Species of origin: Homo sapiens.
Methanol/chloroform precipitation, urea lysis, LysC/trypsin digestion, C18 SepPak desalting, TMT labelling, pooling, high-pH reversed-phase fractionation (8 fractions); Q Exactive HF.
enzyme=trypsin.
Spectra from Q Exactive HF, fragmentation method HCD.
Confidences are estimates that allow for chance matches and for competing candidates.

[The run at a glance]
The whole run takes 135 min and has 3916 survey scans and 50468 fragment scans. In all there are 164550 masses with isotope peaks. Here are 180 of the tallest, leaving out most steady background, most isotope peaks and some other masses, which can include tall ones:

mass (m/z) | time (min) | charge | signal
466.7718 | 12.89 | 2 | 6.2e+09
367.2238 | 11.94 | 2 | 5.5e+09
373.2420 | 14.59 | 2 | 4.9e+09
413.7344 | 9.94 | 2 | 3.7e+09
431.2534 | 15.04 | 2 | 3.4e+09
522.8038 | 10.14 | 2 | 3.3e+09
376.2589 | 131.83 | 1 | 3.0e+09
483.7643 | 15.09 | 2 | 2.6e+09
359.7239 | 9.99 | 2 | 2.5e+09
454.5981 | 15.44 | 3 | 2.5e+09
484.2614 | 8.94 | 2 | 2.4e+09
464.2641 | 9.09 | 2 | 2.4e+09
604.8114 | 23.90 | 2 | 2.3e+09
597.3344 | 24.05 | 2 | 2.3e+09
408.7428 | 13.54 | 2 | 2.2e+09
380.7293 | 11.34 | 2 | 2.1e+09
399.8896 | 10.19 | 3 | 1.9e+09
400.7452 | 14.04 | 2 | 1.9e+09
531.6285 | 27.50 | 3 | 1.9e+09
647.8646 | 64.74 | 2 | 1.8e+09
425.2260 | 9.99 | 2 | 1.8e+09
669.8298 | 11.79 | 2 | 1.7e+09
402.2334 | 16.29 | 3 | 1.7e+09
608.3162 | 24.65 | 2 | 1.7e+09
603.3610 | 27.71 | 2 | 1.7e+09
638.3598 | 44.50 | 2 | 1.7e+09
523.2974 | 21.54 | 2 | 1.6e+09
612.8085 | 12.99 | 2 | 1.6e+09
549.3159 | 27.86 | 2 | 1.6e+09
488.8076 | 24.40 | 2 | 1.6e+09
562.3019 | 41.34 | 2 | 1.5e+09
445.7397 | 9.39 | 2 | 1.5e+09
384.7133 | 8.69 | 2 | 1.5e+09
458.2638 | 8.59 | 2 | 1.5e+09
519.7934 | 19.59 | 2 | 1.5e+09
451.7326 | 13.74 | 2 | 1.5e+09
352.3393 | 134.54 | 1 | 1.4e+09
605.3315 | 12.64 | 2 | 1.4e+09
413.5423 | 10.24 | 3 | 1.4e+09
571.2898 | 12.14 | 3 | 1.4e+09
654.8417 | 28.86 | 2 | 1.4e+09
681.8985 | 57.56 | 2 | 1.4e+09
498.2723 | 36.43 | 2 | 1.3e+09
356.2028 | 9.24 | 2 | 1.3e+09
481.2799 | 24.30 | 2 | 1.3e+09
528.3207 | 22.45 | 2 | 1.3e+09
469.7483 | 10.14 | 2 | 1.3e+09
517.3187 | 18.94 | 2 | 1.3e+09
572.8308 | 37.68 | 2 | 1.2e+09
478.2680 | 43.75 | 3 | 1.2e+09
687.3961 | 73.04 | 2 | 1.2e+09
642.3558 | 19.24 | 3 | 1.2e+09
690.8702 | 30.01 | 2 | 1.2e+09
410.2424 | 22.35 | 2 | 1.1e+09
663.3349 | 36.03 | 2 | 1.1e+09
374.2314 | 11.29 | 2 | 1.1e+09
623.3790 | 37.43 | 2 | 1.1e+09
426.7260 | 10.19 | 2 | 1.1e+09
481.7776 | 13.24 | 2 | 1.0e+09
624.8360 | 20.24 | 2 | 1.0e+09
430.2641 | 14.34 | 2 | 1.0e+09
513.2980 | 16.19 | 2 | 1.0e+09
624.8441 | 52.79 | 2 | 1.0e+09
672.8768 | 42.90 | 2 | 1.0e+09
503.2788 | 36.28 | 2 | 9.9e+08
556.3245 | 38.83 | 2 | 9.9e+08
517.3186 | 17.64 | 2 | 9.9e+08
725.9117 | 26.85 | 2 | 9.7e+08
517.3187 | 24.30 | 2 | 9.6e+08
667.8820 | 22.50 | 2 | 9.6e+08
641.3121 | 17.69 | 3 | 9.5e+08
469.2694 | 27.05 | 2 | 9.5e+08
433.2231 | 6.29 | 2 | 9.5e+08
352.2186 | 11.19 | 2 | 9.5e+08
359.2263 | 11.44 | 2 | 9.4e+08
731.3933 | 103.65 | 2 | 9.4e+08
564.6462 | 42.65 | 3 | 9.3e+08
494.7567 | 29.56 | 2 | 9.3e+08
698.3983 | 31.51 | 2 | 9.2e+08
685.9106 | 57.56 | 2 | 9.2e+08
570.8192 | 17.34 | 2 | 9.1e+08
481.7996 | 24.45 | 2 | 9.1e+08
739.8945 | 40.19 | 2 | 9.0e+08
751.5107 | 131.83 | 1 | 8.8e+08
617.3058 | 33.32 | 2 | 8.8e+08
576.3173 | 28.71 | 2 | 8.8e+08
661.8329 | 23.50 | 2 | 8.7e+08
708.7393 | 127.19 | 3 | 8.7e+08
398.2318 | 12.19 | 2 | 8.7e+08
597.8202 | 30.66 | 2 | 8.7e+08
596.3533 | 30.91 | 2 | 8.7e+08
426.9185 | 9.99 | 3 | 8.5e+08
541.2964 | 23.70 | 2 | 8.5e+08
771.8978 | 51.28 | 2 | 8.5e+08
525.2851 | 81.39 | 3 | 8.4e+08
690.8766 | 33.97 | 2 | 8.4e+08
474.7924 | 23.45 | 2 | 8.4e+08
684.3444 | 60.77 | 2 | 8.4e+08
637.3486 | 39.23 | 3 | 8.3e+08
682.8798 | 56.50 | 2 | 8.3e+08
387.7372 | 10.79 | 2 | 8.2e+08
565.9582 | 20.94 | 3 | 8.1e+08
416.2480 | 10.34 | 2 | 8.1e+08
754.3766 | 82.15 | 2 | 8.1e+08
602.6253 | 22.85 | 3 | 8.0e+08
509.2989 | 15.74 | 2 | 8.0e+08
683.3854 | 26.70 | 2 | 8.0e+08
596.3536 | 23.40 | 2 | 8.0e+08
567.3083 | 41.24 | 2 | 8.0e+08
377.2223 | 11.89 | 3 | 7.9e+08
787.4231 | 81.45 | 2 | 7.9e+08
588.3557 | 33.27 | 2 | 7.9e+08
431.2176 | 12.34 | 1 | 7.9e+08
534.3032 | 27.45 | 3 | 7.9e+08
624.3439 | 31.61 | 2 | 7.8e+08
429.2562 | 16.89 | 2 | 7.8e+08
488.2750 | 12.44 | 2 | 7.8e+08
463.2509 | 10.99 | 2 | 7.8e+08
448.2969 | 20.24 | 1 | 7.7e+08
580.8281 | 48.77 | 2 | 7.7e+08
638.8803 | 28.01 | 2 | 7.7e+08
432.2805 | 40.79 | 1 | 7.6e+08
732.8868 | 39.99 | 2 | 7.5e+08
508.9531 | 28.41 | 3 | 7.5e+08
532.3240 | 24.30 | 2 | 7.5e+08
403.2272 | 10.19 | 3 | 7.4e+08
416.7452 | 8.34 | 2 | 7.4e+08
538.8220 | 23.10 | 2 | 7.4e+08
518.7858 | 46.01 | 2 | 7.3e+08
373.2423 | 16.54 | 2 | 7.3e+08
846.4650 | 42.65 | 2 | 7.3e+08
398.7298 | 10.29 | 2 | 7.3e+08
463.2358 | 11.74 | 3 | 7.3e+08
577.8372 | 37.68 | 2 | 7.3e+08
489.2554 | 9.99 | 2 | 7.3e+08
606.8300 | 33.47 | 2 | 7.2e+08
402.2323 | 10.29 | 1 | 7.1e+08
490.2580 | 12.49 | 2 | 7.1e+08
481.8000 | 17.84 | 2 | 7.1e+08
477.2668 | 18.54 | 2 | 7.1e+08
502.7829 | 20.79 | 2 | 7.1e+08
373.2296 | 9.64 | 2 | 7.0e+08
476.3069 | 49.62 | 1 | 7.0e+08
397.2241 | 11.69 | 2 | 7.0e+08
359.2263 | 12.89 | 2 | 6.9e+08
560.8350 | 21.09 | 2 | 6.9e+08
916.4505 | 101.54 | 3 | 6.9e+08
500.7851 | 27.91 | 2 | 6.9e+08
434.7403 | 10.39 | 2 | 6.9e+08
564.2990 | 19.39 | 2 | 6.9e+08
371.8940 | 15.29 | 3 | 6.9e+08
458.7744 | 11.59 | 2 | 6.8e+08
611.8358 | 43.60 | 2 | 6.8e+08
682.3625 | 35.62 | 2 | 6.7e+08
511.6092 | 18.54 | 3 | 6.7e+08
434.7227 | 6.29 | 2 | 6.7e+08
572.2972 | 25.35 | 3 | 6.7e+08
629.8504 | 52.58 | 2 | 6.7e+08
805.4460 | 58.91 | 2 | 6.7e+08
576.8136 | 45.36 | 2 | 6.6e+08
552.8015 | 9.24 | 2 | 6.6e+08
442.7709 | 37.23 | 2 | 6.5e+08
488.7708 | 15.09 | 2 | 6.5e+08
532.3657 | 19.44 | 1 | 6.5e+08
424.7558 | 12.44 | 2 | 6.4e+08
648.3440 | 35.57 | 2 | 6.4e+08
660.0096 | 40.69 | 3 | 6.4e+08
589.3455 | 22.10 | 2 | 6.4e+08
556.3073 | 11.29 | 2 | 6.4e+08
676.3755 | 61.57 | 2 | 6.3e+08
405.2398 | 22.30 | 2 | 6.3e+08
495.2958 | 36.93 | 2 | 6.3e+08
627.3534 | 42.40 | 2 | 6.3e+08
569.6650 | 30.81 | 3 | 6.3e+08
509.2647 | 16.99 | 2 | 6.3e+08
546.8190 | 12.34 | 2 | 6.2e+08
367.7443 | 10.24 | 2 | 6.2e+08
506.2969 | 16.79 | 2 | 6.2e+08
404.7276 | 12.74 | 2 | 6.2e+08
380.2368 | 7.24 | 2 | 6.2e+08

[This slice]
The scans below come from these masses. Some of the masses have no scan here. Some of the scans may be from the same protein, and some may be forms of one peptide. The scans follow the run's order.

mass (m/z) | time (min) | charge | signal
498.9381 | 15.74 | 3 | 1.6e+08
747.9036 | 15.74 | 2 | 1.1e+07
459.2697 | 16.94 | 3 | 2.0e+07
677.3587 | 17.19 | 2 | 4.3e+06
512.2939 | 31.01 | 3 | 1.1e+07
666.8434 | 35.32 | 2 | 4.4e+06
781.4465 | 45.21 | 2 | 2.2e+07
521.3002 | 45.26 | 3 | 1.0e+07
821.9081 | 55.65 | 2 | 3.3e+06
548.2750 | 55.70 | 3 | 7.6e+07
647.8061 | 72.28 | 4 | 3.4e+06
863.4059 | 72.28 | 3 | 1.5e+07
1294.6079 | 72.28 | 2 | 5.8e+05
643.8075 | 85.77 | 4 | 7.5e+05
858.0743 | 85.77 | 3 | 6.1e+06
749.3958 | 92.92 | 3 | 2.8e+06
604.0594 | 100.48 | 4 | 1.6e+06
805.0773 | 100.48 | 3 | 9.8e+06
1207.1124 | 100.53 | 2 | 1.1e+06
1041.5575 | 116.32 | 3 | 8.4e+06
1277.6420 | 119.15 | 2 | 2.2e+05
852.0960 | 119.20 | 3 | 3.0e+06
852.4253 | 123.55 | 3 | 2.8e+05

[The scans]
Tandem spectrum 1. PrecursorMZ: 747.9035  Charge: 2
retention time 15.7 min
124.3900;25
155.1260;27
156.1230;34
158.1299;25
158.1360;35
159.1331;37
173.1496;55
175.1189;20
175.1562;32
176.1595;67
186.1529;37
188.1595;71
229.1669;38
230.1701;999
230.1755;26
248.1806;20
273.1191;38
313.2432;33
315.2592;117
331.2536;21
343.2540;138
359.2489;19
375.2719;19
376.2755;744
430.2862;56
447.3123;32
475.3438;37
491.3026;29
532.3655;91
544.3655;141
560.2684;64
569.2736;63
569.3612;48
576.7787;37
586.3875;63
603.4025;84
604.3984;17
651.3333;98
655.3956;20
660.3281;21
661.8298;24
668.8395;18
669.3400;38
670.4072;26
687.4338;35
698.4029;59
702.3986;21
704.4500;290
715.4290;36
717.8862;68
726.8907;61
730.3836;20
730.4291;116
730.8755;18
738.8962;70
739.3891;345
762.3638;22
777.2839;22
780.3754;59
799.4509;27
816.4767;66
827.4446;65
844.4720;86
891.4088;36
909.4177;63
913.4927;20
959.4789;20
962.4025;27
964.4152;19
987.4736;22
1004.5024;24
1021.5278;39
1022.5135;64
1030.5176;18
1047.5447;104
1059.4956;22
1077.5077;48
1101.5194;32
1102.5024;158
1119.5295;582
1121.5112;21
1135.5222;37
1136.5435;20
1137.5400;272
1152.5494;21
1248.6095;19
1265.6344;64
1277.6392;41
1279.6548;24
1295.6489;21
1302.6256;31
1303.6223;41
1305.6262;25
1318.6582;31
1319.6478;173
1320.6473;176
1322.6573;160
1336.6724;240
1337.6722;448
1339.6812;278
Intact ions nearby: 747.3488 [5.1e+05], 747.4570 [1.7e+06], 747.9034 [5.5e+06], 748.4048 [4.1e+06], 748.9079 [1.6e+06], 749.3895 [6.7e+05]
Fragment assignments: 376.2755 (y1 +K(tmt)) | 491.3026 (y2 +D) | 651.3333 (y3 +C(cam)) | 780.3754 (y4 +E) | 909.4177 (y5 +E) | 1152.5494 (y7 +SR) | 576.7787 (y7^2) | 343.2540 (b1 +(tmt)-I) | 430.2862 (b2 +S) | 586.3875 (b3 +R) | 715.4290 (b4 +E) | 844.4720 (b5 +E) | 1004.5024 (b6 +C(cam)) | 1119.5295 (b7 +D) | 560.2684 (b7^2) | 359.2489 (y1-NH3) | 762.3638 (y4-H2O) | 891.4088 (y5-H2O) | 1135.5222 (y7-NH3) | 569.3612 (b3-NH3) | 698.4029 (b4-NH3) | 827.4446 (b5-NH3) | 987.4736 (b6-NH3) | 1101.5194 (b7-H2O) | 1102.5024 (b7-NH3) | 315.2592 (a1) | 687.4338 (a4) | 816.4767 (a5) | 738.8962 (prec-H2O^2) | 739.3891 (prec-NH3^2) | 230.1701 (whole tag)
Assignment: (tmt)-ISREEC(cam)DK(tmt)
Conf.: secure, 99%
Other possibilities: none found

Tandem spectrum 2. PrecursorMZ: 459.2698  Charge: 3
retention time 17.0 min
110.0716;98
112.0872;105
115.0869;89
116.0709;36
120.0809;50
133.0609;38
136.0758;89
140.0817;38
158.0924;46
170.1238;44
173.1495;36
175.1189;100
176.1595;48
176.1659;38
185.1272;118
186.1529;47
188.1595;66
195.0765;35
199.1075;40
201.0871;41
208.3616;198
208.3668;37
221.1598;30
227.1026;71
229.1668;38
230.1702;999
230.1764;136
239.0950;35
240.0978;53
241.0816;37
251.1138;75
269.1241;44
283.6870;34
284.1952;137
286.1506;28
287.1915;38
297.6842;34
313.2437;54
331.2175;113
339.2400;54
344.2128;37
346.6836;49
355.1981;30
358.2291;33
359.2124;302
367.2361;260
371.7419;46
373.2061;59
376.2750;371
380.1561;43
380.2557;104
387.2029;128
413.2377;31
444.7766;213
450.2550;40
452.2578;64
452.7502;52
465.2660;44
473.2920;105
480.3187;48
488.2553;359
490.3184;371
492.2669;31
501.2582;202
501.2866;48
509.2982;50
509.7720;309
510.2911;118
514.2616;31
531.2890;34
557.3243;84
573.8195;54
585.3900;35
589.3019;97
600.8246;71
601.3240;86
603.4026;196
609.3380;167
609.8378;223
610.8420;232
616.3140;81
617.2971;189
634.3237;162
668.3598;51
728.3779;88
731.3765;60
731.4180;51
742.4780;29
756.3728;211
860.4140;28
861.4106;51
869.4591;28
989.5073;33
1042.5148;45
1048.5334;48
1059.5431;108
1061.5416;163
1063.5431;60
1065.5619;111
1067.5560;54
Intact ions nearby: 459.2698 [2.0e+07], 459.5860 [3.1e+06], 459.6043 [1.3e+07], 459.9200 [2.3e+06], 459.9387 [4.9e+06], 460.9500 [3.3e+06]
Fragment assignments: 376.2750 (y1 +K(tmt)) | 490.3184 (y2 +N) | 603.4026 (y3 +L) | 380.2557 (y4^2 +R) | 444.7766 (y5^2 +E) | 509.2982 (y6^2 +E) | 359.2124 (b1 +(tmt)-E) | 488.2553 (b2 +E) | 617.2971 (b3 +E) | 387.2029 (b4^2 +R) | 473.2920 (y2-NH3) | 585.3900 (y3-H2O) | 742.4780 (y4-NH3) | 371.7419 (y4-NH3^2) | 756.3728 (b4-NH3) | 869.4591 (b5-NH3) | 331.2175 (a1) | 589.3019 (a3) | 112.0872 (immonium R-NH3) | 230.1702 (whole tag)
Assignment: (tmt)-EEERLNK(tmt)
Conf.: secure, 99%
Other possibilities: none found

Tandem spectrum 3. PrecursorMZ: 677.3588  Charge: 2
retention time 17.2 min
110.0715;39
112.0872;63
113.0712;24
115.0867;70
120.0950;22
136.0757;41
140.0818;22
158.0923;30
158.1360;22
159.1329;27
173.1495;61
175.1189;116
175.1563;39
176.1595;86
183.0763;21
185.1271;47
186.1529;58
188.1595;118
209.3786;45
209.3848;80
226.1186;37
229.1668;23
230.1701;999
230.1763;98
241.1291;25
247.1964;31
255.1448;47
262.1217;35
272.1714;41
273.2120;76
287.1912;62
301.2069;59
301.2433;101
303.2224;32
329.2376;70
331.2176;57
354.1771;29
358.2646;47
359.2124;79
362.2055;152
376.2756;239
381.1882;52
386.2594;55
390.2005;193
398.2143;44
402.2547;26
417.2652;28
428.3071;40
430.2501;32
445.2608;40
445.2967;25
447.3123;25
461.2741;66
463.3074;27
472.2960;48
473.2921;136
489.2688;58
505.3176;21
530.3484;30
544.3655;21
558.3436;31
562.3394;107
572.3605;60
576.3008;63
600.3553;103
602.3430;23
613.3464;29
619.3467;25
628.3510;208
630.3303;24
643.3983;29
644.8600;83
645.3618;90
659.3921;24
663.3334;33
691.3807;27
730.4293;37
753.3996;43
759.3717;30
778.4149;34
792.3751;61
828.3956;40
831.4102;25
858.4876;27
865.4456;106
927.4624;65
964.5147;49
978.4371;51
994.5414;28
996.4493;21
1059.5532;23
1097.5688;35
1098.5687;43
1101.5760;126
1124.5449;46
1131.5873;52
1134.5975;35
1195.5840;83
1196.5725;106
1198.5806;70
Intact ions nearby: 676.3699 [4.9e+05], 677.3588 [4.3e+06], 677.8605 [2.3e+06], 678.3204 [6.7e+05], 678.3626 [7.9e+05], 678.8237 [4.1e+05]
Fragment assignments: 376.2756 (y1 +K(tmt)) | 505.3176 (y2 +E) | 562.3394 (y3 +G) | 691.3807 (y4 +E) | 778.4149 (y5 +S) | 865.4456 (y6 +S) | 964.5147 (y7 +V) | 390.2005 (b1 +(tmt)-C(cam)) | 489.2688 (b2 +V) | 576.3008 (b3 +S) | 663.3334 (b4 +S) | 792.3751 (b5 +E) | 978.4371 (b7 +GE) | 358.2646 (y1-H2O) | 362.2055 (a1) | 461.2741 (a2) | 230.1701 (whole tag)
Assignment: (tmt)-C(cam)VSSEGEK(tmt)
Conf.: secure, 99%
Other possibilities: none found

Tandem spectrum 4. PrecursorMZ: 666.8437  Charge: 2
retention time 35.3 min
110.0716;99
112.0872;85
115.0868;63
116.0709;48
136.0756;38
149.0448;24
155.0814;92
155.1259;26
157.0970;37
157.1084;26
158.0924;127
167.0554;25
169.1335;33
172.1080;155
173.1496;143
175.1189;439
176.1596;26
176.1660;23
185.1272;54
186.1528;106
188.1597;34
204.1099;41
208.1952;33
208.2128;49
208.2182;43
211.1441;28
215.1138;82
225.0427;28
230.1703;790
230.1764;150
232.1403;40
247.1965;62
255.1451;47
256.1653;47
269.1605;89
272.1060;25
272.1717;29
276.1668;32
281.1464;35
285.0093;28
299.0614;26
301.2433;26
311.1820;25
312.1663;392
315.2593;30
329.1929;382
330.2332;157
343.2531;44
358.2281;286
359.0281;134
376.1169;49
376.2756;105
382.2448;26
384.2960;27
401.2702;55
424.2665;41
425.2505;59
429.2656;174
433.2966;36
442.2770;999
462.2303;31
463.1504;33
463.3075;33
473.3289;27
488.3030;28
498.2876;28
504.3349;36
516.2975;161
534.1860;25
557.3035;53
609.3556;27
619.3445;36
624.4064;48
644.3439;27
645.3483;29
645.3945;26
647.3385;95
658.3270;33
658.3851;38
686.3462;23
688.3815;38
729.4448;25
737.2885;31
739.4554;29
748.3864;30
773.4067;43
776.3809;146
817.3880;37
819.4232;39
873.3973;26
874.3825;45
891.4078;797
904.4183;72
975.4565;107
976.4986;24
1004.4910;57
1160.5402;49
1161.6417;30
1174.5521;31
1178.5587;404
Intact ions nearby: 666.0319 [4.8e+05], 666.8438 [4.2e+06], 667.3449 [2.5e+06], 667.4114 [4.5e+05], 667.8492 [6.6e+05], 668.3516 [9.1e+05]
Fragment assignments: 175.1189 (y1 +R) | 232.1403 (y2 +G) | 329.1929 (y3 +P) | 442.2770 (y4 +I) | 557.3035 (y5 +D) | 686.3462 (y6 +E) | 817.3880 (y7 +M) | 904.4183 (y8 +S) | 975.4565 (y9 +A) | 358.2281 (b1 +(tmt)-Q) | 429.2656 (b2 +A) | 516.2975 (b3 +S) | 647.3385 (b4 +M) | 776.3809 (b5 +E) | 891.4078 (b6 +D) | 1004.4910 (b7 +I) | 157.1084 (y1-H2O) | 158.0924 (y1-NH3) | 215.1138 (y2-NH3) | 311.1820 (y3-H2O) | 312.1663 (y3-NH3) | 424.2665 (y4-H2O) | 425.2505 (y4-NH3) | 498.2876 (b3-H2O) | 873.3973 (b6-H2O) | 874.3825 (b6-NH3) | 330.2332 (a1) | 401.2702 (a2) | 488.3030 (a3) | 619.3445 (a4) | 748.3864 (a5) | 976.4986 (a7) | 658.3270 (prec-NH3^2) | 155.0814 (internal-PG) | 211.1441 (internal-IP) | 376.1169 (internal-MED) | 463.1504 (internal-SMED) | 112.0872 (immonium R-NH3) | 230.1703 (whole tag)
Assignment: (tmt)-QASMEDIPGR
Conf.: secure, 99%
Other possibilities: none found

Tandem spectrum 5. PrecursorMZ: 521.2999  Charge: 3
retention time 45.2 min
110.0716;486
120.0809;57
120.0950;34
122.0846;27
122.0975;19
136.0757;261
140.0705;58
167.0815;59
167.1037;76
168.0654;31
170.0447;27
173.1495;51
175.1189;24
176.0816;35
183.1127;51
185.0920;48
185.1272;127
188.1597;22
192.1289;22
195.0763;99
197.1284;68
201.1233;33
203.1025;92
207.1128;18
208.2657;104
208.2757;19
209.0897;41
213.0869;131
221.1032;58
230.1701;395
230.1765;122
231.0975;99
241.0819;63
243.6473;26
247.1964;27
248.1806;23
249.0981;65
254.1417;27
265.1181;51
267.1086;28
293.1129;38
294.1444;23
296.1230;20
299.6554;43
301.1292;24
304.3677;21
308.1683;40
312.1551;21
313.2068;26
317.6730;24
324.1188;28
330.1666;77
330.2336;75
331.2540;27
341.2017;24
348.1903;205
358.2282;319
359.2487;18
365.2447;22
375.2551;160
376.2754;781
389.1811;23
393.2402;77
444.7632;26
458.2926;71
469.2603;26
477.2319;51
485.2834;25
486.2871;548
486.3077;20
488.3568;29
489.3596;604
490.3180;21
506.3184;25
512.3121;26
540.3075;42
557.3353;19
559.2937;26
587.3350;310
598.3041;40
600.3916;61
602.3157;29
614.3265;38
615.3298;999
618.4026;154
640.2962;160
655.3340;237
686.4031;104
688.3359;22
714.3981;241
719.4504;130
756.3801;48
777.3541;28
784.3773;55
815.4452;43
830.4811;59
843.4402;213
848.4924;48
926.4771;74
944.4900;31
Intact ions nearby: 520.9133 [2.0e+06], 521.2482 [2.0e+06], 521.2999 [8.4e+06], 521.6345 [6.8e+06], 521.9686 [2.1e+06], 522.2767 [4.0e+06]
Fragment assignments: 376.2754 (y1 +K(tmt)) | 489.3596 (y2 +L) | 618.4026 (y3 +E) | 719.4504 (y4 +T) | 848.4924 (y5 +E) | 358.2282 (b1 +(tmt)-Q) | 486.2871 (b2 +Q) | 615.3298 (b3 +E) | 714.3981 (b4 +V) | 843.4402 (b5 +E) | 944.4900 (b6 +T) | 359.2487 (y1-NH3) | 600.3916 (y3-H2O) | 830.4811 (y5-H2O) | 469.2603 (b2-NH3) | 598.3041 (b3-NH3) | 926.4771 (b6-H2O) | 330.2336 (a1) | 458.2926 (a2) | 587.3350 (a3) | 686.4031 (a4) | 815.4452 (a5) | 203.1025 (internal-ET-CO) | 213.0869 (internal-ET-H2O) | 231.0975 (internal-ET) | 312.1551 (internal-VET-H2O) | 330.1666 (internal-VET) | 230.1701 (whole tag)
Assignment: (tmt)-QQEVETELK(tmt)
Conf.: secure, 99%
Other possibilities: none found

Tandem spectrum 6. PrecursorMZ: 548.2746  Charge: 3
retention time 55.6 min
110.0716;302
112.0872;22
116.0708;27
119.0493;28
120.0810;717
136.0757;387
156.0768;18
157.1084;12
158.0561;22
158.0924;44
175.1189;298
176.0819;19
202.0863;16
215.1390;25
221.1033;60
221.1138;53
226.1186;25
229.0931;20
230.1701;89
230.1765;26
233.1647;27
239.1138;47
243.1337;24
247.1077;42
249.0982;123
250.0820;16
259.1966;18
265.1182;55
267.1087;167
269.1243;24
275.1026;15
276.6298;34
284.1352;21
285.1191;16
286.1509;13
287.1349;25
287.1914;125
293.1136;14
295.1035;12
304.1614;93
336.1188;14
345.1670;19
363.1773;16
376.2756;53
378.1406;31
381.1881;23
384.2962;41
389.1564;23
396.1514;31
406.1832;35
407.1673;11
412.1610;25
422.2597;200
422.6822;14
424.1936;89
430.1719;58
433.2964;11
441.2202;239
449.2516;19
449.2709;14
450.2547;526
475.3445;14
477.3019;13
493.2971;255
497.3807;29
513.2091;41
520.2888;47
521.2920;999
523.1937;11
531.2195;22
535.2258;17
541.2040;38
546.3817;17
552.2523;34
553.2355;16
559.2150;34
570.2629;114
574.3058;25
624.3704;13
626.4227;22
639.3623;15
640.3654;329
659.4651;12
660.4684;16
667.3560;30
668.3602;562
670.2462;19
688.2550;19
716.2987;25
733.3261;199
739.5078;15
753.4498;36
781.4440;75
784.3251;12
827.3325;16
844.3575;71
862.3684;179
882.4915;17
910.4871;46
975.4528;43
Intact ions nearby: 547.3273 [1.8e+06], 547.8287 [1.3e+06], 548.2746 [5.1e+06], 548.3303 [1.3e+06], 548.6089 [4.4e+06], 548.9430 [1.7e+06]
Fragment assignments: 175.1189 (y1 +R) | 304.1614 (y2 +E) | 441.2202 (y3 +H) | 221.1138 (y3^2) | 570.2629 (y4 +E) | 733.3261 (y5 +Y) | 862.3684 (y6 +E) | 975.4528 (y7 +I) | 287.1914 (b1 +(tmt)-G) | 450.2547 (b2 +Y) | 521.2920 (b3 +A) | 668.3602 (b4 +F) | 781.4440 (b5 +I) | 910.4871 (b6 +E) | 157.1084 (y1-H2O) | 158.0924 (y1-NH3) | 286.1509 (y2-H2O) | 287.1349 (y2-NH3) | 424.1936 (y3-NH3) | 552.2523 (y4-H2O) | 553.2355 (y4-NH3) | 276.6298 (y4-H2O^2) | 716.2987 (y5-NH3) | 844.3575 (y6-H2O) | 422.6822 (y6-H2O^2) | 259.1966 (a1) | 422.2597 (a2) | 493.2971 (a3) | 640.3654 (a4) | 753.4498 (a5) | 882.4915 (a6) | 215.1390 (internal-IE-CO) | 239.1138 (internal-EH-CO) | 243.1337 (internal-IE) | 249.0982 (internal-EH-H2O) | 265.1182 (internal-EY-CO) | 267.1087 (internal-EH) | 275.1026 (internal-EY-H2O) | 293.1136 (internal-EY) | 378.1406 (internal-EHE-H2O) | 396.1514 (internal-EHE) | 412.1610 (internal-YEH-H2O) | 430.1719 (internal-YEH) | 559.2150 (internal-EYEH) | 110.0716 (immonium H) | 112.0872 (immonium R-NH3) | 120.0810 (immonium F) | 136.0757 (immonium Y) | 230.1701 (whole tag)
Assignment: (tmt)-GYAFIEYEHER
Conf.: secure, 99%
Other possibilities: none found

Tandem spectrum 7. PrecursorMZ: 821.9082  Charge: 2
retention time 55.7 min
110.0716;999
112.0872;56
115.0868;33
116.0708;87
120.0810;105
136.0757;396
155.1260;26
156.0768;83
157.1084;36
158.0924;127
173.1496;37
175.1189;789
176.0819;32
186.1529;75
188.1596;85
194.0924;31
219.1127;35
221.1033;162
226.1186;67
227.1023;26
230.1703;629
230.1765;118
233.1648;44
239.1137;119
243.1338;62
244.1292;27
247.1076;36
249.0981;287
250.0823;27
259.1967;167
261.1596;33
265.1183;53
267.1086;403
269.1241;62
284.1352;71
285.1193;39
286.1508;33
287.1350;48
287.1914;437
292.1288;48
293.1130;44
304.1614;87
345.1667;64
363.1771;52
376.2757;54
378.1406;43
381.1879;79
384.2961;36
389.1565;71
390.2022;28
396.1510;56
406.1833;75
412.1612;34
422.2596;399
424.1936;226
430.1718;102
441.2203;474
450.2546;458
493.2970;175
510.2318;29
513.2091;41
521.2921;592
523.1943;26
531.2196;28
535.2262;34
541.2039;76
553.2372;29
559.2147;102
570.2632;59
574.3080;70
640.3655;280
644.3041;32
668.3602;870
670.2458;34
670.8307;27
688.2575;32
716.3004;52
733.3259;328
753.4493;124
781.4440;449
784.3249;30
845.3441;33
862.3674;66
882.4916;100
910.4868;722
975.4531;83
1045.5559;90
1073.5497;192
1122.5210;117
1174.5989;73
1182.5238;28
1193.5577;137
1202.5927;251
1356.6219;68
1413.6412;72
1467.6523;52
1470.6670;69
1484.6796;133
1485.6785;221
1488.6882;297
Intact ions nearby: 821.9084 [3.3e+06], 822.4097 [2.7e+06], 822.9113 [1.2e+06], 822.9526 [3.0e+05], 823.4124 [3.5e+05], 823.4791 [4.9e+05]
Same neutral mass as scan 6, in a different charge state and at about the same time. Recurring here: scan 6's b6, y1, y2, y3, y4, y5, y6 and y7.
Fragment assignments: 175.1189 (y1 +R) | 304.1614 (y2 +E) | 441.2203 (y3 +H) | 570.2632 (y4 +E) | 733.3259 (y5 +Y) | 862.3674 (y6 +E) | 975.4531 (y7 +I) | 1122.5210 (y8 +F) | 1193.5577 (y9 +A) | 1356.6219 (y10 +Y) | 287.1914 (b1 +(tmt)-G) | 450.2546 (b2 +Y) | 521.2921 (b3 +A) | 668.3602 (b4 +F) | 781.4440 (b5 +I) | 910.4868 (b6 +E) | 1073.5497 (b7 +Y) | 1202.5927 (b8 +E) | 157.1084 (y1-H2O) | 158.0924 (y1-NH3) | 286.1508 (y2-H2O) | 287.1350 (y2-NH3) | 424.1936 (y3-NH3) | 553.2372 (y4-NH3) | 716.3004 (y5-NH3) | 845.3441 (y6-NH3) | 259.1967 (a1) | 422.2596 (a2) | 493.2970 (a3) | 640.3655 (a4) | 753.4493 (a5) | 882.4916 (a6) | 1045.5559 (a7) | 1174.5989 (a8) | 219.1127 (internal-AF) | 233.1648 (internal-FI-CO) | 239.1137 (internal-EH-CO) | 243.1338 (internal-IE) | 249.0981 (internal-EH-H2O) | 261.1596 (internal-FI) | 265.1183 (internal-EY-CO) | 267.1086 (internal-EH) | 293.1130 (internal-EY) | 378.1406 (internal-EHE-H2O) | 390.2022 (internal-FIE) | 396.1510 (internal-EHE) | 412.1612 (internal-YEH-H2O) | 430.1718 (internal-YEH) | 559.2147 (internal-EYEH) | 110.0716 (immonium H) | 112.0872 (immonium R-NH3) | 120.0810 (immonium F) | 136.0757 (immonium Y) | 230.1703 (whole tag)
Assignment: (tmt)-GYAFIEYEHER
Conf.: secure, 99%
Other possibilities: none found

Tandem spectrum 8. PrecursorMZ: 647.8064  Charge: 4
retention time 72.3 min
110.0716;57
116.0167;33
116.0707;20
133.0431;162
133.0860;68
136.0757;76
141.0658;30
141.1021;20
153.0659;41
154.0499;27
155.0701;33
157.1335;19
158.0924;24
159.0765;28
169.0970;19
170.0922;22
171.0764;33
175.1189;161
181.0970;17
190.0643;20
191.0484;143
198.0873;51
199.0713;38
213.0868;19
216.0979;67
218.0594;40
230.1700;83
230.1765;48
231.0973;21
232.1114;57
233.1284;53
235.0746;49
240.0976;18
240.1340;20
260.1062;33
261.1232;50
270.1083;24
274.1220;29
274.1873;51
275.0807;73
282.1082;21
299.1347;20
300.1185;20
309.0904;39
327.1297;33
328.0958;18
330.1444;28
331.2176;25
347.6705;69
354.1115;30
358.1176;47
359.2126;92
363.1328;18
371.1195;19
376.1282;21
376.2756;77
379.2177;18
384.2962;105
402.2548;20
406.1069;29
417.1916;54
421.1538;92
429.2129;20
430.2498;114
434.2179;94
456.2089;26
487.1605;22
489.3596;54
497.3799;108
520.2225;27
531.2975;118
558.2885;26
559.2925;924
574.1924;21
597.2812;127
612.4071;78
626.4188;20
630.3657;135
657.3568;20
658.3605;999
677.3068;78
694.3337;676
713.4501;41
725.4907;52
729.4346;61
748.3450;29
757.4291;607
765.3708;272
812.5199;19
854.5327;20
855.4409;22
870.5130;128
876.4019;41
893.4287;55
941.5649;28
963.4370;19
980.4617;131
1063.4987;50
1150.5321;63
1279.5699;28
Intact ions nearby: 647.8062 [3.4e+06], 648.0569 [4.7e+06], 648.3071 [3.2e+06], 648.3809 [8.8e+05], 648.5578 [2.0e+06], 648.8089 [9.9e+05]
Fragment assignments: 175.1189 (y1 +R) | 274.1873 (y2 +V) | 434.2179 (y3 +C(cam)) | 597.2812 (y4 +Y) | 694.3337 (y5 +P) | 347.6705 (y5^2) | 765.3708 (y6 +A) | 893.4287 (y7 +Q) | 980.4617 (y8 +S) | 359.2126 (b1 +(tmt)-E) | 430.2498 (b2 +A) | 559.2925 (b3 +E) | 658.3605 (b4 +V) | 757.4291 (b5 +V) | 870.5130 (b6 +L) | 158.0924 (y1-NH3) | 417.1916 (y3-NH3) | 677.3068 (y5-NH3) | 748.3450 (y6-NH3) | 876.4019 (y7-NH3) | 963.4370 (y8-NH3) | 1063.4987 (y9-CH4SO) | 1150.5321 (y10-CH4SO) | 1279.5699 (y11-CH4SO) | 331.2176 (a1) | 402.2548 (a2) | 531.2975 (a3) | 630.3657 (a4) | 729.4346 (a5) | 141.0658 (internal-GT-H2O) | 141.1021 (internal-AP-CO) | 159.0765 (internal-GT) | 169.0970 (internal-AP) | 190.0643 (internal-C(cam)G-CO) | 198.0873 (internal-SQ-H2O) | 213.0868 (internal-TE-H2O) | 216.0979 (internal-SQ) | 218.0594 (internal-C(cam)G) | 231.0973 (internal-TE) | 232.1114 (internal-C(cam)V-CO) | 233.1284 (internal-PY-CO) | 235.0746 (internal-SM(ox)) | 260.1062 (internal-C(cam)V) | 261.1232 (internal-PY) | 274.1220 (internal-LC(cam)) | 275.0807 (internal-C(cam)GG) | 363.1328 (internal-M(ox)SQ) | 376.1282 (internal-C(cam)GGT) | 421.1538 (internal-PYC(cam)) | 520.2225 (internal-PYC(cam)V) | 133.0431 (immonium C(cam)) | 136.0757 (immonium Y) | 230.1700 (whole tag)
Assignment: (tmt)-EAEVVLC(cam)GGTESM(ox)SQAPYC(cam)VR
Conf.: secure, 99%
Other possibilities: none found

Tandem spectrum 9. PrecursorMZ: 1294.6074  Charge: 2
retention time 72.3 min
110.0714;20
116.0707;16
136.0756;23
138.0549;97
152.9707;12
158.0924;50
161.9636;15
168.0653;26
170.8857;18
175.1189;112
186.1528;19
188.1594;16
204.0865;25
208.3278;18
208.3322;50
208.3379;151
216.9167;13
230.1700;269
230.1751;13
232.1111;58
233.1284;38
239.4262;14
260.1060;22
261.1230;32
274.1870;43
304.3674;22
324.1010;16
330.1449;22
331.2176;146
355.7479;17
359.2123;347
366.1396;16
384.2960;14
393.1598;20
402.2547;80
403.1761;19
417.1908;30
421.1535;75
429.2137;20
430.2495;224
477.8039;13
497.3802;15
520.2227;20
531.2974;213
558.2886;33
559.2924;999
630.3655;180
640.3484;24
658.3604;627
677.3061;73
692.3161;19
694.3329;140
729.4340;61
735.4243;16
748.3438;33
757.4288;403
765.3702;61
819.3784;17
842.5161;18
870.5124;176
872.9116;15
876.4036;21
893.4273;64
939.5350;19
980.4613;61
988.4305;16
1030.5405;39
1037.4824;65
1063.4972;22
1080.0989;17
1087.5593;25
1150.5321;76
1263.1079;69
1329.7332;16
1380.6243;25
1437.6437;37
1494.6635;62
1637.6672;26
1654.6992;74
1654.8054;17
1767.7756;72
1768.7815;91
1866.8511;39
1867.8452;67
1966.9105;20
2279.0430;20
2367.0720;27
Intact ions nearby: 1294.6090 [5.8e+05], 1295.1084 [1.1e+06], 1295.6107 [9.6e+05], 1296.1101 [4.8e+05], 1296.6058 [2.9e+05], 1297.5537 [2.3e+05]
The same neutral mass as scan 8, in a different charge state and at about the same time. Recurring here: that scan's b5, b6, y1, y2, y5, y6, y7 and y8.
Fragment assignments: 175.1189 (y1 +R) | 274.1870 (y2 +V) | 694.3329 (y5 +PYC(cam)) | 765.3702 (y6 +A) | 893.4273 (y7 +Q) | 980.4613 (y8 +S) | 359.2123 (b1 +(tmt)-E) | 430.2495 (b2 +A) | 559.2924 (b3 +E) | 658.3604 (b4 +V) | 757.4288 (b5 +V) | 870.5124 (b6 +L) | 1030.5405 (b7 +C(cam)) | 1087.5593 (b8 +G) | 158.0924 (y1-NH3) | 417.1908 (y3-NH3) | 677.3061 (y5-NH3) | 748.3438 (y6-NH3) | 876.4036 (y7-NH3) | 1063.4972 (y9-CH4SO) | 1150.5321 (y10-CH4SO) | 1380.6243 (y12-CH4SO) | 1437.6437 (y13-CH4SO) | 1494.6635 (y14-CH4SO) | 1654.6992 (y15-CH4SO) | 1767.7756 (y16-CH4SO) | 1866.8511 (y17-CH4SO) | 640.3484 (b4-H2O) | 331.2176 (a1) | 402.2547 (a2) | 531.2974 (a3) | 630.3655 (a4) | 729.4340 (a5) | 842.5161 (a6) | 232.1111 (internal-C(cam)V-CO) | 233.1284 (internal-PY-CO) | 260.1060 (internal-C(cam)V) | 261.1230 (internal-PY) | 324.1010 (internal-YC(cam)) | 421.1535 (internal-PYC(cam)) | 520.2227 (internal-PYC(cam)V) | 136.0756 (immonium Y) | 230.1700 (whole tag) | 1768.7815 (y16-CH4SO iso1) | 1867.8452 (y17-CH4SO iso1)
Assignment: (tmt)-EAEVVLC(cam)GGTESM(ox)SQAPYC(cam)VR
Conf.: secure, 99%
Other possibilities: none found

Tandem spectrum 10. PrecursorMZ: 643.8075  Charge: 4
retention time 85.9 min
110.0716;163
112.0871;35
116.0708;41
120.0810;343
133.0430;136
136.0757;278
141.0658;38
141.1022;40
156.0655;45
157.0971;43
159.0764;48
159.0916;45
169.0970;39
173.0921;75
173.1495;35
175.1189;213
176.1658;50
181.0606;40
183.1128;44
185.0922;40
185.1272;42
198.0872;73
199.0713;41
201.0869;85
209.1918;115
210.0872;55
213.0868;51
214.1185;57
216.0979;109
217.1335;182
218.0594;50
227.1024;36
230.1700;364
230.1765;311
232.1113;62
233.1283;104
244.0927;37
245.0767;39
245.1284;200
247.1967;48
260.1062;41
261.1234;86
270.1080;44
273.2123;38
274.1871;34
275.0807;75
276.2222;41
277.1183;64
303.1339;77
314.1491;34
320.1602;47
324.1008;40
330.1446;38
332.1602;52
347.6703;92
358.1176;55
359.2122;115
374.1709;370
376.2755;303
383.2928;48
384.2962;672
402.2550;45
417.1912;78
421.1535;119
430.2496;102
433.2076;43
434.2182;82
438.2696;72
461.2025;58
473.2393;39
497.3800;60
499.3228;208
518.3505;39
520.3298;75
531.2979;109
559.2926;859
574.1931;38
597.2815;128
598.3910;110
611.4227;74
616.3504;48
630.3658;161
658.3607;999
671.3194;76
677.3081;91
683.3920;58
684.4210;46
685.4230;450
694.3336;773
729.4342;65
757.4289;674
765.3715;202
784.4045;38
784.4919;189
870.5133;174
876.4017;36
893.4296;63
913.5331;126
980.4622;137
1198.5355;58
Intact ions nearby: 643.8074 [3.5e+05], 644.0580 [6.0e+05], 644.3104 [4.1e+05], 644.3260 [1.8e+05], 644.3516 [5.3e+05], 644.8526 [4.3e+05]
Against scan 8, this peptide measures about 16.00 Da lighter. Recurring here: scan 8's y2, y3, y4, y5, y5^2, y6, y7 and y8.
Fragment assignments: 175.1189 (y1 +R) | 274.1871 (y2 +V) | 434.2182 (y3 +C(cam)) | 597.2815 (y4 +Y) | 694.3336 (y5 +P) | 347.6703 (y5^2) | 765.3715 (y6 +A) | 893.4296 (y7 +Q) | 980.4622 (y8 +S) | 1198.5355 (y10 +SM) | 359.2122 (b1 +(tmt)-E) | 430.2496 (b2 +A) | 559.2926 (b3 +E) | 658.3607 (b4 +V) | 757.4289 (b5 +V) | 870.5133 (b6 +L) | 417.1912 (y3-NH3) | 677.3081 (y5-NH3) | 876.4017 (y7-NH3) | 402.2550 (a2) | 531.2979 (a3) | 630.3658 (a4) | 729.4342 (a5) | 141.0658 (internal-GT-H2O) | 141.1022 (internal-AP-CO) | 159.0764 (internal-GT) | 169.0970 (internal-AP) | 173.0921 (internal-AE-CO) | 198.0872 (internal-SQ-H2O) | 201.0869 (internal-AE) | 216.0979 (internal-SQ) | 218.0594 (internal-C(cam)G) | 232.1113 (internal-C(cam)V-CO) | 233.1283 (internal-PY-CO) | 260.1062 (internal-C(cam)V) | 261.1234 (internal-PY) | 275.0807 (internal-C(cam)GG) | 324.1008 (internal-YC(cam)) | 332.1602 (internal-APY) | 421.1535 (internal-PYC(cam)) | 112.0871 (immonium R-NH3) | 133.0430 (immonium C(cam)) | 136.0757 (immonium Y) | 230.1700 (whole tag)
Assignment: (tmt)-EAEVVLC(cam)GGTESMSQAPYC(cam)VR
Conf.: secure, 99%
Other possibilities: none found

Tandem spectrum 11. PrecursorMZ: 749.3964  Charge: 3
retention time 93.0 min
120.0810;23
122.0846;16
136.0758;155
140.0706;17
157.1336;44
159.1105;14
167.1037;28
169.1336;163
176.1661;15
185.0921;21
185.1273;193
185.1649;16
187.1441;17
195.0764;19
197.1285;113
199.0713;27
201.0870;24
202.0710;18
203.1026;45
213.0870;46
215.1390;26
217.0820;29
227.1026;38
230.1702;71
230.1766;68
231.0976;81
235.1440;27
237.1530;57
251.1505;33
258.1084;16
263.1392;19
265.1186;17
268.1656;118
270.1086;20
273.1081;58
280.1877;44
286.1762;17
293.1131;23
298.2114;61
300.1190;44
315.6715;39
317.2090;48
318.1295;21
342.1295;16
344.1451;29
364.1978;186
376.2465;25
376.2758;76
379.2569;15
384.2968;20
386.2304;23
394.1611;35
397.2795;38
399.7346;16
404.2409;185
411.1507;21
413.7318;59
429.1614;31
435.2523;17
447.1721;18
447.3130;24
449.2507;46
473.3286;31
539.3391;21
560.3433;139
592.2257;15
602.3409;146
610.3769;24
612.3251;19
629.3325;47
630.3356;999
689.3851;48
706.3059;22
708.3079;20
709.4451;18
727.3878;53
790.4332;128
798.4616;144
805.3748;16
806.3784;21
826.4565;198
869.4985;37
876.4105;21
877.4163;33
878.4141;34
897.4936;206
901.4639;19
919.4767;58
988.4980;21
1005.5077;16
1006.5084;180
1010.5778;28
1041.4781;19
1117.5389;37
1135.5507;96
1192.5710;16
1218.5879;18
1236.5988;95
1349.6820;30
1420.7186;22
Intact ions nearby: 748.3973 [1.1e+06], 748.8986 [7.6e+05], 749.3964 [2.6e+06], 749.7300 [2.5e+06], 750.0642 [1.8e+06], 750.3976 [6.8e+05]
Fragment assignments: none made
Assignment: none found

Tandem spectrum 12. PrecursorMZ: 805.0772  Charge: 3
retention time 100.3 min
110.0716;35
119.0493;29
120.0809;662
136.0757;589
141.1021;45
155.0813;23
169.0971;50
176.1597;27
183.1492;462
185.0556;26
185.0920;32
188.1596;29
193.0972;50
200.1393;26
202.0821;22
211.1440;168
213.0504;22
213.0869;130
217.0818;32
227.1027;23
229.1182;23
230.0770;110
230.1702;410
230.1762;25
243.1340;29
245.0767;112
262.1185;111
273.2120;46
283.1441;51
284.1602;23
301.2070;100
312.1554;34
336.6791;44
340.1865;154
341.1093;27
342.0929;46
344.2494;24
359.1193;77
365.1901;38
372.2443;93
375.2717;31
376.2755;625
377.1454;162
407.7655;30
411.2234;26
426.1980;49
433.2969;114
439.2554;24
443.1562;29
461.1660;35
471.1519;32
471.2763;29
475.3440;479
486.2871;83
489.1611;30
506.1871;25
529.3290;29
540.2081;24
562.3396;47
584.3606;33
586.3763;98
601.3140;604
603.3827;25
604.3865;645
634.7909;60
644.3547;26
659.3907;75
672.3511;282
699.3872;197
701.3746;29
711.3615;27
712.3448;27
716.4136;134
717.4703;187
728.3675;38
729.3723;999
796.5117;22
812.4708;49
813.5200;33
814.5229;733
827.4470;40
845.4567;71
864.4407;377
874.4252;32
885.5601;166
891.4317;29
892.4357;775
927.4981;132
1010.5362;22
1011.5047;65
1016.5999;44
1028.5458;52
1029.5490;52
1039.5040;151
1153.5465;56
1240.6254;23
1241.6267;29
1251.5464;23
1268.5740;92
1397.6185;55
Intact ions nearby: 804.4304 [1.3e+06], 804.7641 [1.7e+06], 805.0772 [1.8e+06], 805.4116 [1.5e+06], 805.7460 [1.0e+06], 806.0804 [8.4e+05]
Fragment assignments: 376.2755 (y1 +K(tmt)) | 475.3440 (y2 +V) | 604.3865 (y3 +E) | 717.4703 (y4 +I) | 814.5229 (y5 +P) | 407.7655 (y5^2) | 885.5601 (y6 +A) | 1016.5999 (y7 +M) | 301.2070 (b1 +(tmt)-A) | 372.2443 (b2 +A) | 486.2871 (b3 +N) | 601.3140 (b4 +D) | 672.3511 (b5 +A) | 729.3723 (b6 +G) | 892.4357 (b7 +Y) | 1039.5040 (b8 +F) | 1153.5465 (b9 +N) | 1268.5740 (b10 +D) | 1397.6185 (b11 +E) | 586.3763 (y3-H2O) | 796.5117 (y5-H2O) | 711.3615 (b6-H2O) | 712.3448 (b6-NH3) | 874.4252 (b7-H2O) | 1251.5464 (b10-NH3) | 273.2120 (a1) | 344.2494 (a2) | 644.3547 (a5) | 701.3746 (a6) | 864.4407 (a7) | 1011.5047 (a8) | 141.1021 (internal-AP-CO) | 169.0971 (internal-AP) | 183.1492 (internal-PI-CO) | 202.0821 (internal-ND-CO) | 211.1440 (internal-PI) | 217.0818 (internal-DE-CO) | 229.1182 (internal-EV) | 230.0770 (internal-ND) | 243.1340 (internal-IE) | 245.0767 (internal-DE) | 262.1185 (internal-FN) | 340.1865 (internal-PIE) | 341.1093 (internal-NDE-H2O) | 359.1193 (internal-NDE) | 377.1454 (internal-FND) | 411.2234 (internal-APIE) | 439.2554 (internal-PIEV) | 506.1871 (internal-FNDE) | 540.2081 (internal-YFND) | 120.0809 (immonium F) | 136.0757 (immonium Y) | 230.1702 (whole tag)
Assignment: (tmt)-AANDAGYFNDEMAPIEVK(tmt)
Conf.: secure, 99%
Other possibilities: none found

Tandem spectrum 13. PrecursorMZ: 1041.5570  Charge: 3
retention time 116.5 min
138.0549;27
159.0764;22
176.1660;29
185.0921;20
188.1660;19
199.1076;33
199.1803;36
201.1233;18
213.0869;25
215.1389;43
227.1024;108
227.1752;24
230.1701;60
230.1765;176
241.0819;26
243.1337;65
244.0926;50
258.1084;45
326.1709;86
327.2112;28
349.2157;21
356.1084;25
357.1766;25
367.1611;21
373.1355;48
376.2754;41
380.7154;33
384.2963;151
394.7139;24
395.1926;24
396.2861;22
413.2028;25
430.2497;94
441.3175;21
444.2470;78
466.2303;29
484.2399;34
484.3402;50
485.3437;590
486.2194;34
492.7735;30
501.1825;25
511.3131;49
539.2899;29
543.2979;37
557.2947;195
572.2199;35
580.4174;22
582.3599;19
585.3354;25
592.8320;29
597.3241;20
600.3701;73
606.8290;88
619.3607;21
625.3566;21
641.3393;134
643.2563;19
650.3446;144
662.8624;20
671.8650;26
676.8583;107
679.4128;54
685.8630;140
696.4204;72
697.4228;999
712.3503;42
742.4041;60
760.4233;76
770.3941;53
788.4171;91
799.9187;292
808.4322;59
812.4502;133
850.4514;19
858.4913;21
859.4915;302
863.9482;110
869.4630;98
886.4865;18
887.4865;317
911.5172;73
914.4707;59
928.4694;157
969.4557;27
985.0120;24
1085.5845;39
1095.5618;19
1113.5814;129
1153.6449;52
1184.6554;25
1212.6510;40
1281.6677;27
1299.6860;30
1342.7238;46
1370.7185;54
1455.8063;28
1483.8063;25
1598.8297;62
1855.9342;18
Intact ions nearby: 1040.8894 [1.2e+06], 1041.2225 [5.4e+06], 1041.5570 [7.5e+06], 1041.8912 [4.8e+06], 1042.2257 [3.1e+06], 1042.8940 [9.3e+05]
Fragment assignments: none made
Assignment: no reliable match

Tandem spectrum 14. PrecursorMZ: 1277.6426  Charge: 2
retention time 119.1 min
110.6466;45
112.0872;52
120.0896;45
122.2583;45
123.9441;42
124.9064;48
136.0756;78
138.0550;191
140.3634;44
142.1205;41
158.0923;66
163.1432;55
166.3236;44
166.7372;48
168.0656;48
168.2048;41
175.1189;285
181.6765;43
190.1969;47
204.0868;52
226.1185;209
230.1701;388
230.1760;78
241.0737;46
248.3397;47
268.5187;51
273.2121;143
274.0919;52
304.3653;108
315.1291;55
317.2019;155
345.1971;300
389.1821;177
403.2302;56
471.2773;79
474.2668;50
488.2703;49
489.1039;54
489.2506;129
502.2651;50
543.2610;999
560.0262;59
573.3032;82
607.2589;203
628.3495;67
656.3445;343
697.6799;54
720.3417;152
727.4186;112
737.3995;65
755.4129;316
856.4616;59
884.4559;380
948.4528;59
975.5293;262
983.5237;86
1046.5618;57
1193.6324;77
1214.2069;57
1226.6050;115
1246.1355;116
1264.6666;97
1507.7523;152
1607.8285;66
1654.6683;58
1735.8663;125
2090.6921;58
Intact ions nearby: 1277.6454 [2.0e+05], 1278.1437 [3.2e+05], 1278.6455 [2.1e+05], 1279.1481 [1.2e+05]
Fragment assignments: 175.1189 (y1 +R) | 403.2302 (y3 +VE) | 474.2668 (y4 +A) | 975.5293 (y8) | 1046.5618 (y9 +A) | 1193.6324 (y10 +F) | 1264.6666 (y11 +A) | 1507.7523 (y13 +NE) | 1735.8663 (y15 +EV) | 345.1971 (b1 +(tmt)-D) | 607.2589 (b3 +M(ox)D) | 720.3417 (b4 +L) | 948.4528 (b6 +VE) | 158.0923 (y1-NH3) | 543.2610 (b3-CH4SO) | 656.3445 (b4-CH4SO) | 755.4129 (b5-CH4SO) | 884.4559 (b6-CH4SO) | 983.5237 (b7-CH4SO) | 1226.6050 (b9-CH4SO) | 317.2019 (a1) | 315.1291 (internal-NEA) | 389.1821 (internal-PQY) | 502.2651 (internal-PQYL) | 573.3032 (internal-PQYLA) | 112.0872 (immonium R-NH3) | 136.0756 (immonium Y) | 230.1701 (whole tag)
Assignment: (tmt)-DM(ox)DLVEVNEAFAPQYLAVER
Conf.: secure, 99%
Other possibilities: none found

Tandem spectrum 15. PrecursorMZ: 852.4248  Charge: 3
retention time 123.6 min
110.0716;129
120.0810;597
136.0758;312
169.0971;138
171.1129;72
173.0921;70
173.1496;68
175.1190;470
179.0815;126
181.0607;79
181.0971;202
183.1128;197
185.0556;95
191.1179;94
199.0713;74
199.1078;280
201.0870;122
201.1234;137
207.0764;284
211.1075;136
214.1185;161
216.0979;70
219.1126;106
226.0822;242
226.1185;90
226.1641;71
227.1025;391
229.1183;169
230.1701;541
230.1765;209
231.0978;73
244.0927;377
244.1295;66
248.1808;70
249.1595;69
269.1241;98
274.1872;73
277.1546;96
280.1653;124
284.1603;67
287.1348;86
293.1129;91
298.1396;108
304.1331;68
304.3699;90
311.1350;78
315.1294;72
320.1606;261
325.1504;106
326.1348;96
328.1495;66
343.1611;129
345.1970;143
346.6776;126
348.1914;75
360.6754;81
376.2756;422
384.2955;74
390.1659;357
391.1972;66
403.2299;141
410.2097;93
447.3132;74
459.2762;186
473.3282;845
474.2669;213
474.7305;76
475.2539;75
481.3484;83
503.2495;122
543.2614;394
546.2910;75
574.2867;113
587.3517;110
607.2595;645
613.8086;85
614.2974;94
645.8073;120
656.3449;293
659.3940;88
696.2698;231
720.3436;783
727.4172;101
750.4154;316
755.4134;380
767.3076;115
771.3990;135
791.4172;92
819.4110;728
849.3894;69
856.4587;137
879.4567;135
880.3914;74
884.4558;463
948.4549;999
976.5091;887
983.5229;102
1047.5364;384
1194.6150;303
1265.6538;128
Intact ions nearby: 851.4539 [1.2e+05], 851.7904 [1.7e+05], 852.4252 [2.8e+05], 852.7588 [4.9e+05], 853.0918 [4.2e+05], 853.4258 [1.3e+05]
Relative to scan 14, this peptide measures about 0.98 Da heavier. Shared peaks include scan 14's b1, b3, b4, b6, y1, y3 and y4. Moved by the same mass: scan 14's y8 to 976.5091, y10 to 1194.6150, y11 to 1265.6538.
Fragment assignments: 175.1190 (y1 +R) | 403.2299 (y3 +VE) | 474.2669 (y4 +A) | 587.3517 (y5 +L) | 750.4154 (y6 +Y) | 879.4567 (y7 +Q(deam)) | 976.5091 (y8 +P) | 1194.6150 (y10 +FA) | 1265.6538 (y11 +A) | 345.1970 (b1 +(tmt)-D) | 607.2595 (b3 +M(ox)D) | 720.3436 (b4 +L) | 819.4110 (b5 +V) | 948.4549 (b6 +E) | 287.1348 (y2-NH3) | 543.2614 (b3-CH4SO) | 656.3449 (b4-CH4SO) | 755.4134 (b5-CH4SO) | 884.4558 (b6-CH4SO) | 983.5229 (b7-CH4SO) | 791.4172 (a5) | 298.1396 (internal-APQ(deam)) | 315.1294 (internal-NEA) | 325.1504 (internal-EVN-H2O) | 343.1611 (internal-EVN) | 348.1914 (internal-YLA) | 390.1659 (internal-PQ(deam)Y) | 503.2495 (internal-PQ(deam)YL) | 574.2867 (internal-PQ(deam)YLA) | 120.0810 (immonium F) | 136.0758 (immonium Y) | 230.1701 (whole tag)
Assignment: (tmt)-DM(ox)DLVEVNEAFAPQ(deam)YLAVER
Conf.: secure, 99%
Other possibilities: none found

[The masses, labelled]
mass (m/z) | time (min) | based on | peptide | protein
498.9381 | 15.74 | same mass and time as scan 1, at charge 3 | (tmt)-ISREEC(cam)DK(tmt) | ACAA2
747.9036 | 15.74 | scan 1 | (tmt)-ISREEC(cam)DK(tmt) | ACAA2
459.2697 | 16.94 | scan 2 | (tmt)-EEERLNK(tmt) | HACD3
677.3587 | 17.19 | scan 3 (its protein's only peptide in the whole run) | (tmt)-C(cam)VSSEGEK(tmt) | LTN1 (rests on one peptide)
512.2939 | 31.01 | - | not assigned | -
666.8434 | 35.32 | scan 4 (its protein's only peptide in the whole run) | (tmt)-QASMEDIPGR | LXN (rests on one peptide)
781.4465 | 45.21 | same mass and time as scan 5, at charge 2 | (tmt)-QQEVETELK(tmt) | SNRNP70
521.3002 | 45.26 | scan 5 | (tmt)-QQEVETELK(tmt) | SNRNP70
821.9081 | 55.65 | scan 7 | (tmt)-GYAFIEYEHER | SNRNP70
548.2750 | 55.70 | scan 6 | (tmt)-GYAFIEYEHER | SNRNP70
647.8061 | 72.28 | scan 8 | (tmt)-EAEVVLC(cam)GGTESM(ox)SQAPYC(cam)VR | ACAA2
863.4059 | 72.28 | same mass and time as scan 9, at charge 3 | (tmt)-EAEVVLC(cam)GGTESM(ox)SQAPYC(cam)VR | ACAA2
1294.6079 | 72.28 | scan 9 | (tmt)-EAEVVLC(cam)GGTESM(ox)SQAPYC(cam)VR | ACAA2
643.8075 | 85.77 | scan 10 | (tmt)-EAEVVLC(cam)GGTESMSQAPYC(cam)VR | ACAA2
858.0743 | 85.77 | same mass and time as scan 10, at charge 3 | (tmt)-EAEVVLC(cam)GGTESMSQAPYC(cam)VR | ACAA2
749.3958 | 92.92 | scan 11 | not assigned | -
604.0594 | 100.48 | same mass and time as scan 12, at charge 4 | (tmt)-AANDAGYFNDEMAPIEVK(tmt) | ACAA2
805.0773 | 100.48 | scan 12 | (tmt)-AANDAGYFNDEMAPIEVK(tmt) | ACAA2
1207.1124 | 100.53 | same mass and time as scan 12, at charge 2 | (tmt)-AANDAGYFNDEMAPIEVK(tmt) | ACAA2
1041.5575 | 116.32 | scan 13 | not assigned | -
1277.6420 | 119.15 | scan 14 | (tmt)-DM(ox)DLVEVNEAFAPQYLAVER | ACAA2
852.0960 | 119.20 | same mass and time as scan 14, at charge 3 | (tmt)-DM(ox)DLVEVNEAFAPQYLAVER | ACAA2
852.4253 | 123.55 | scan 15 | (tmt)-DM(ox)DLVEVNEAFAPQ(deam)YLAVER | ACAA2

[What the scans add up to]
- Scans 1, 8, 9, 10, 12, 14 and 15: 4 peptides of 3-ketoacyl-CoA thiolase, mitochondrial (ACAA2, P42765). These scans cover residues 110-130, 174-181, 192-209 and 313-332 of its 397 residues.
- Scans 5, 6 and 7: 2 peptides of U1 small nuclear ribonucleoprotein 70 kDa (SNRNP70, P08621). These scans cover residues 79-87 and 145-155 of its 437 residues.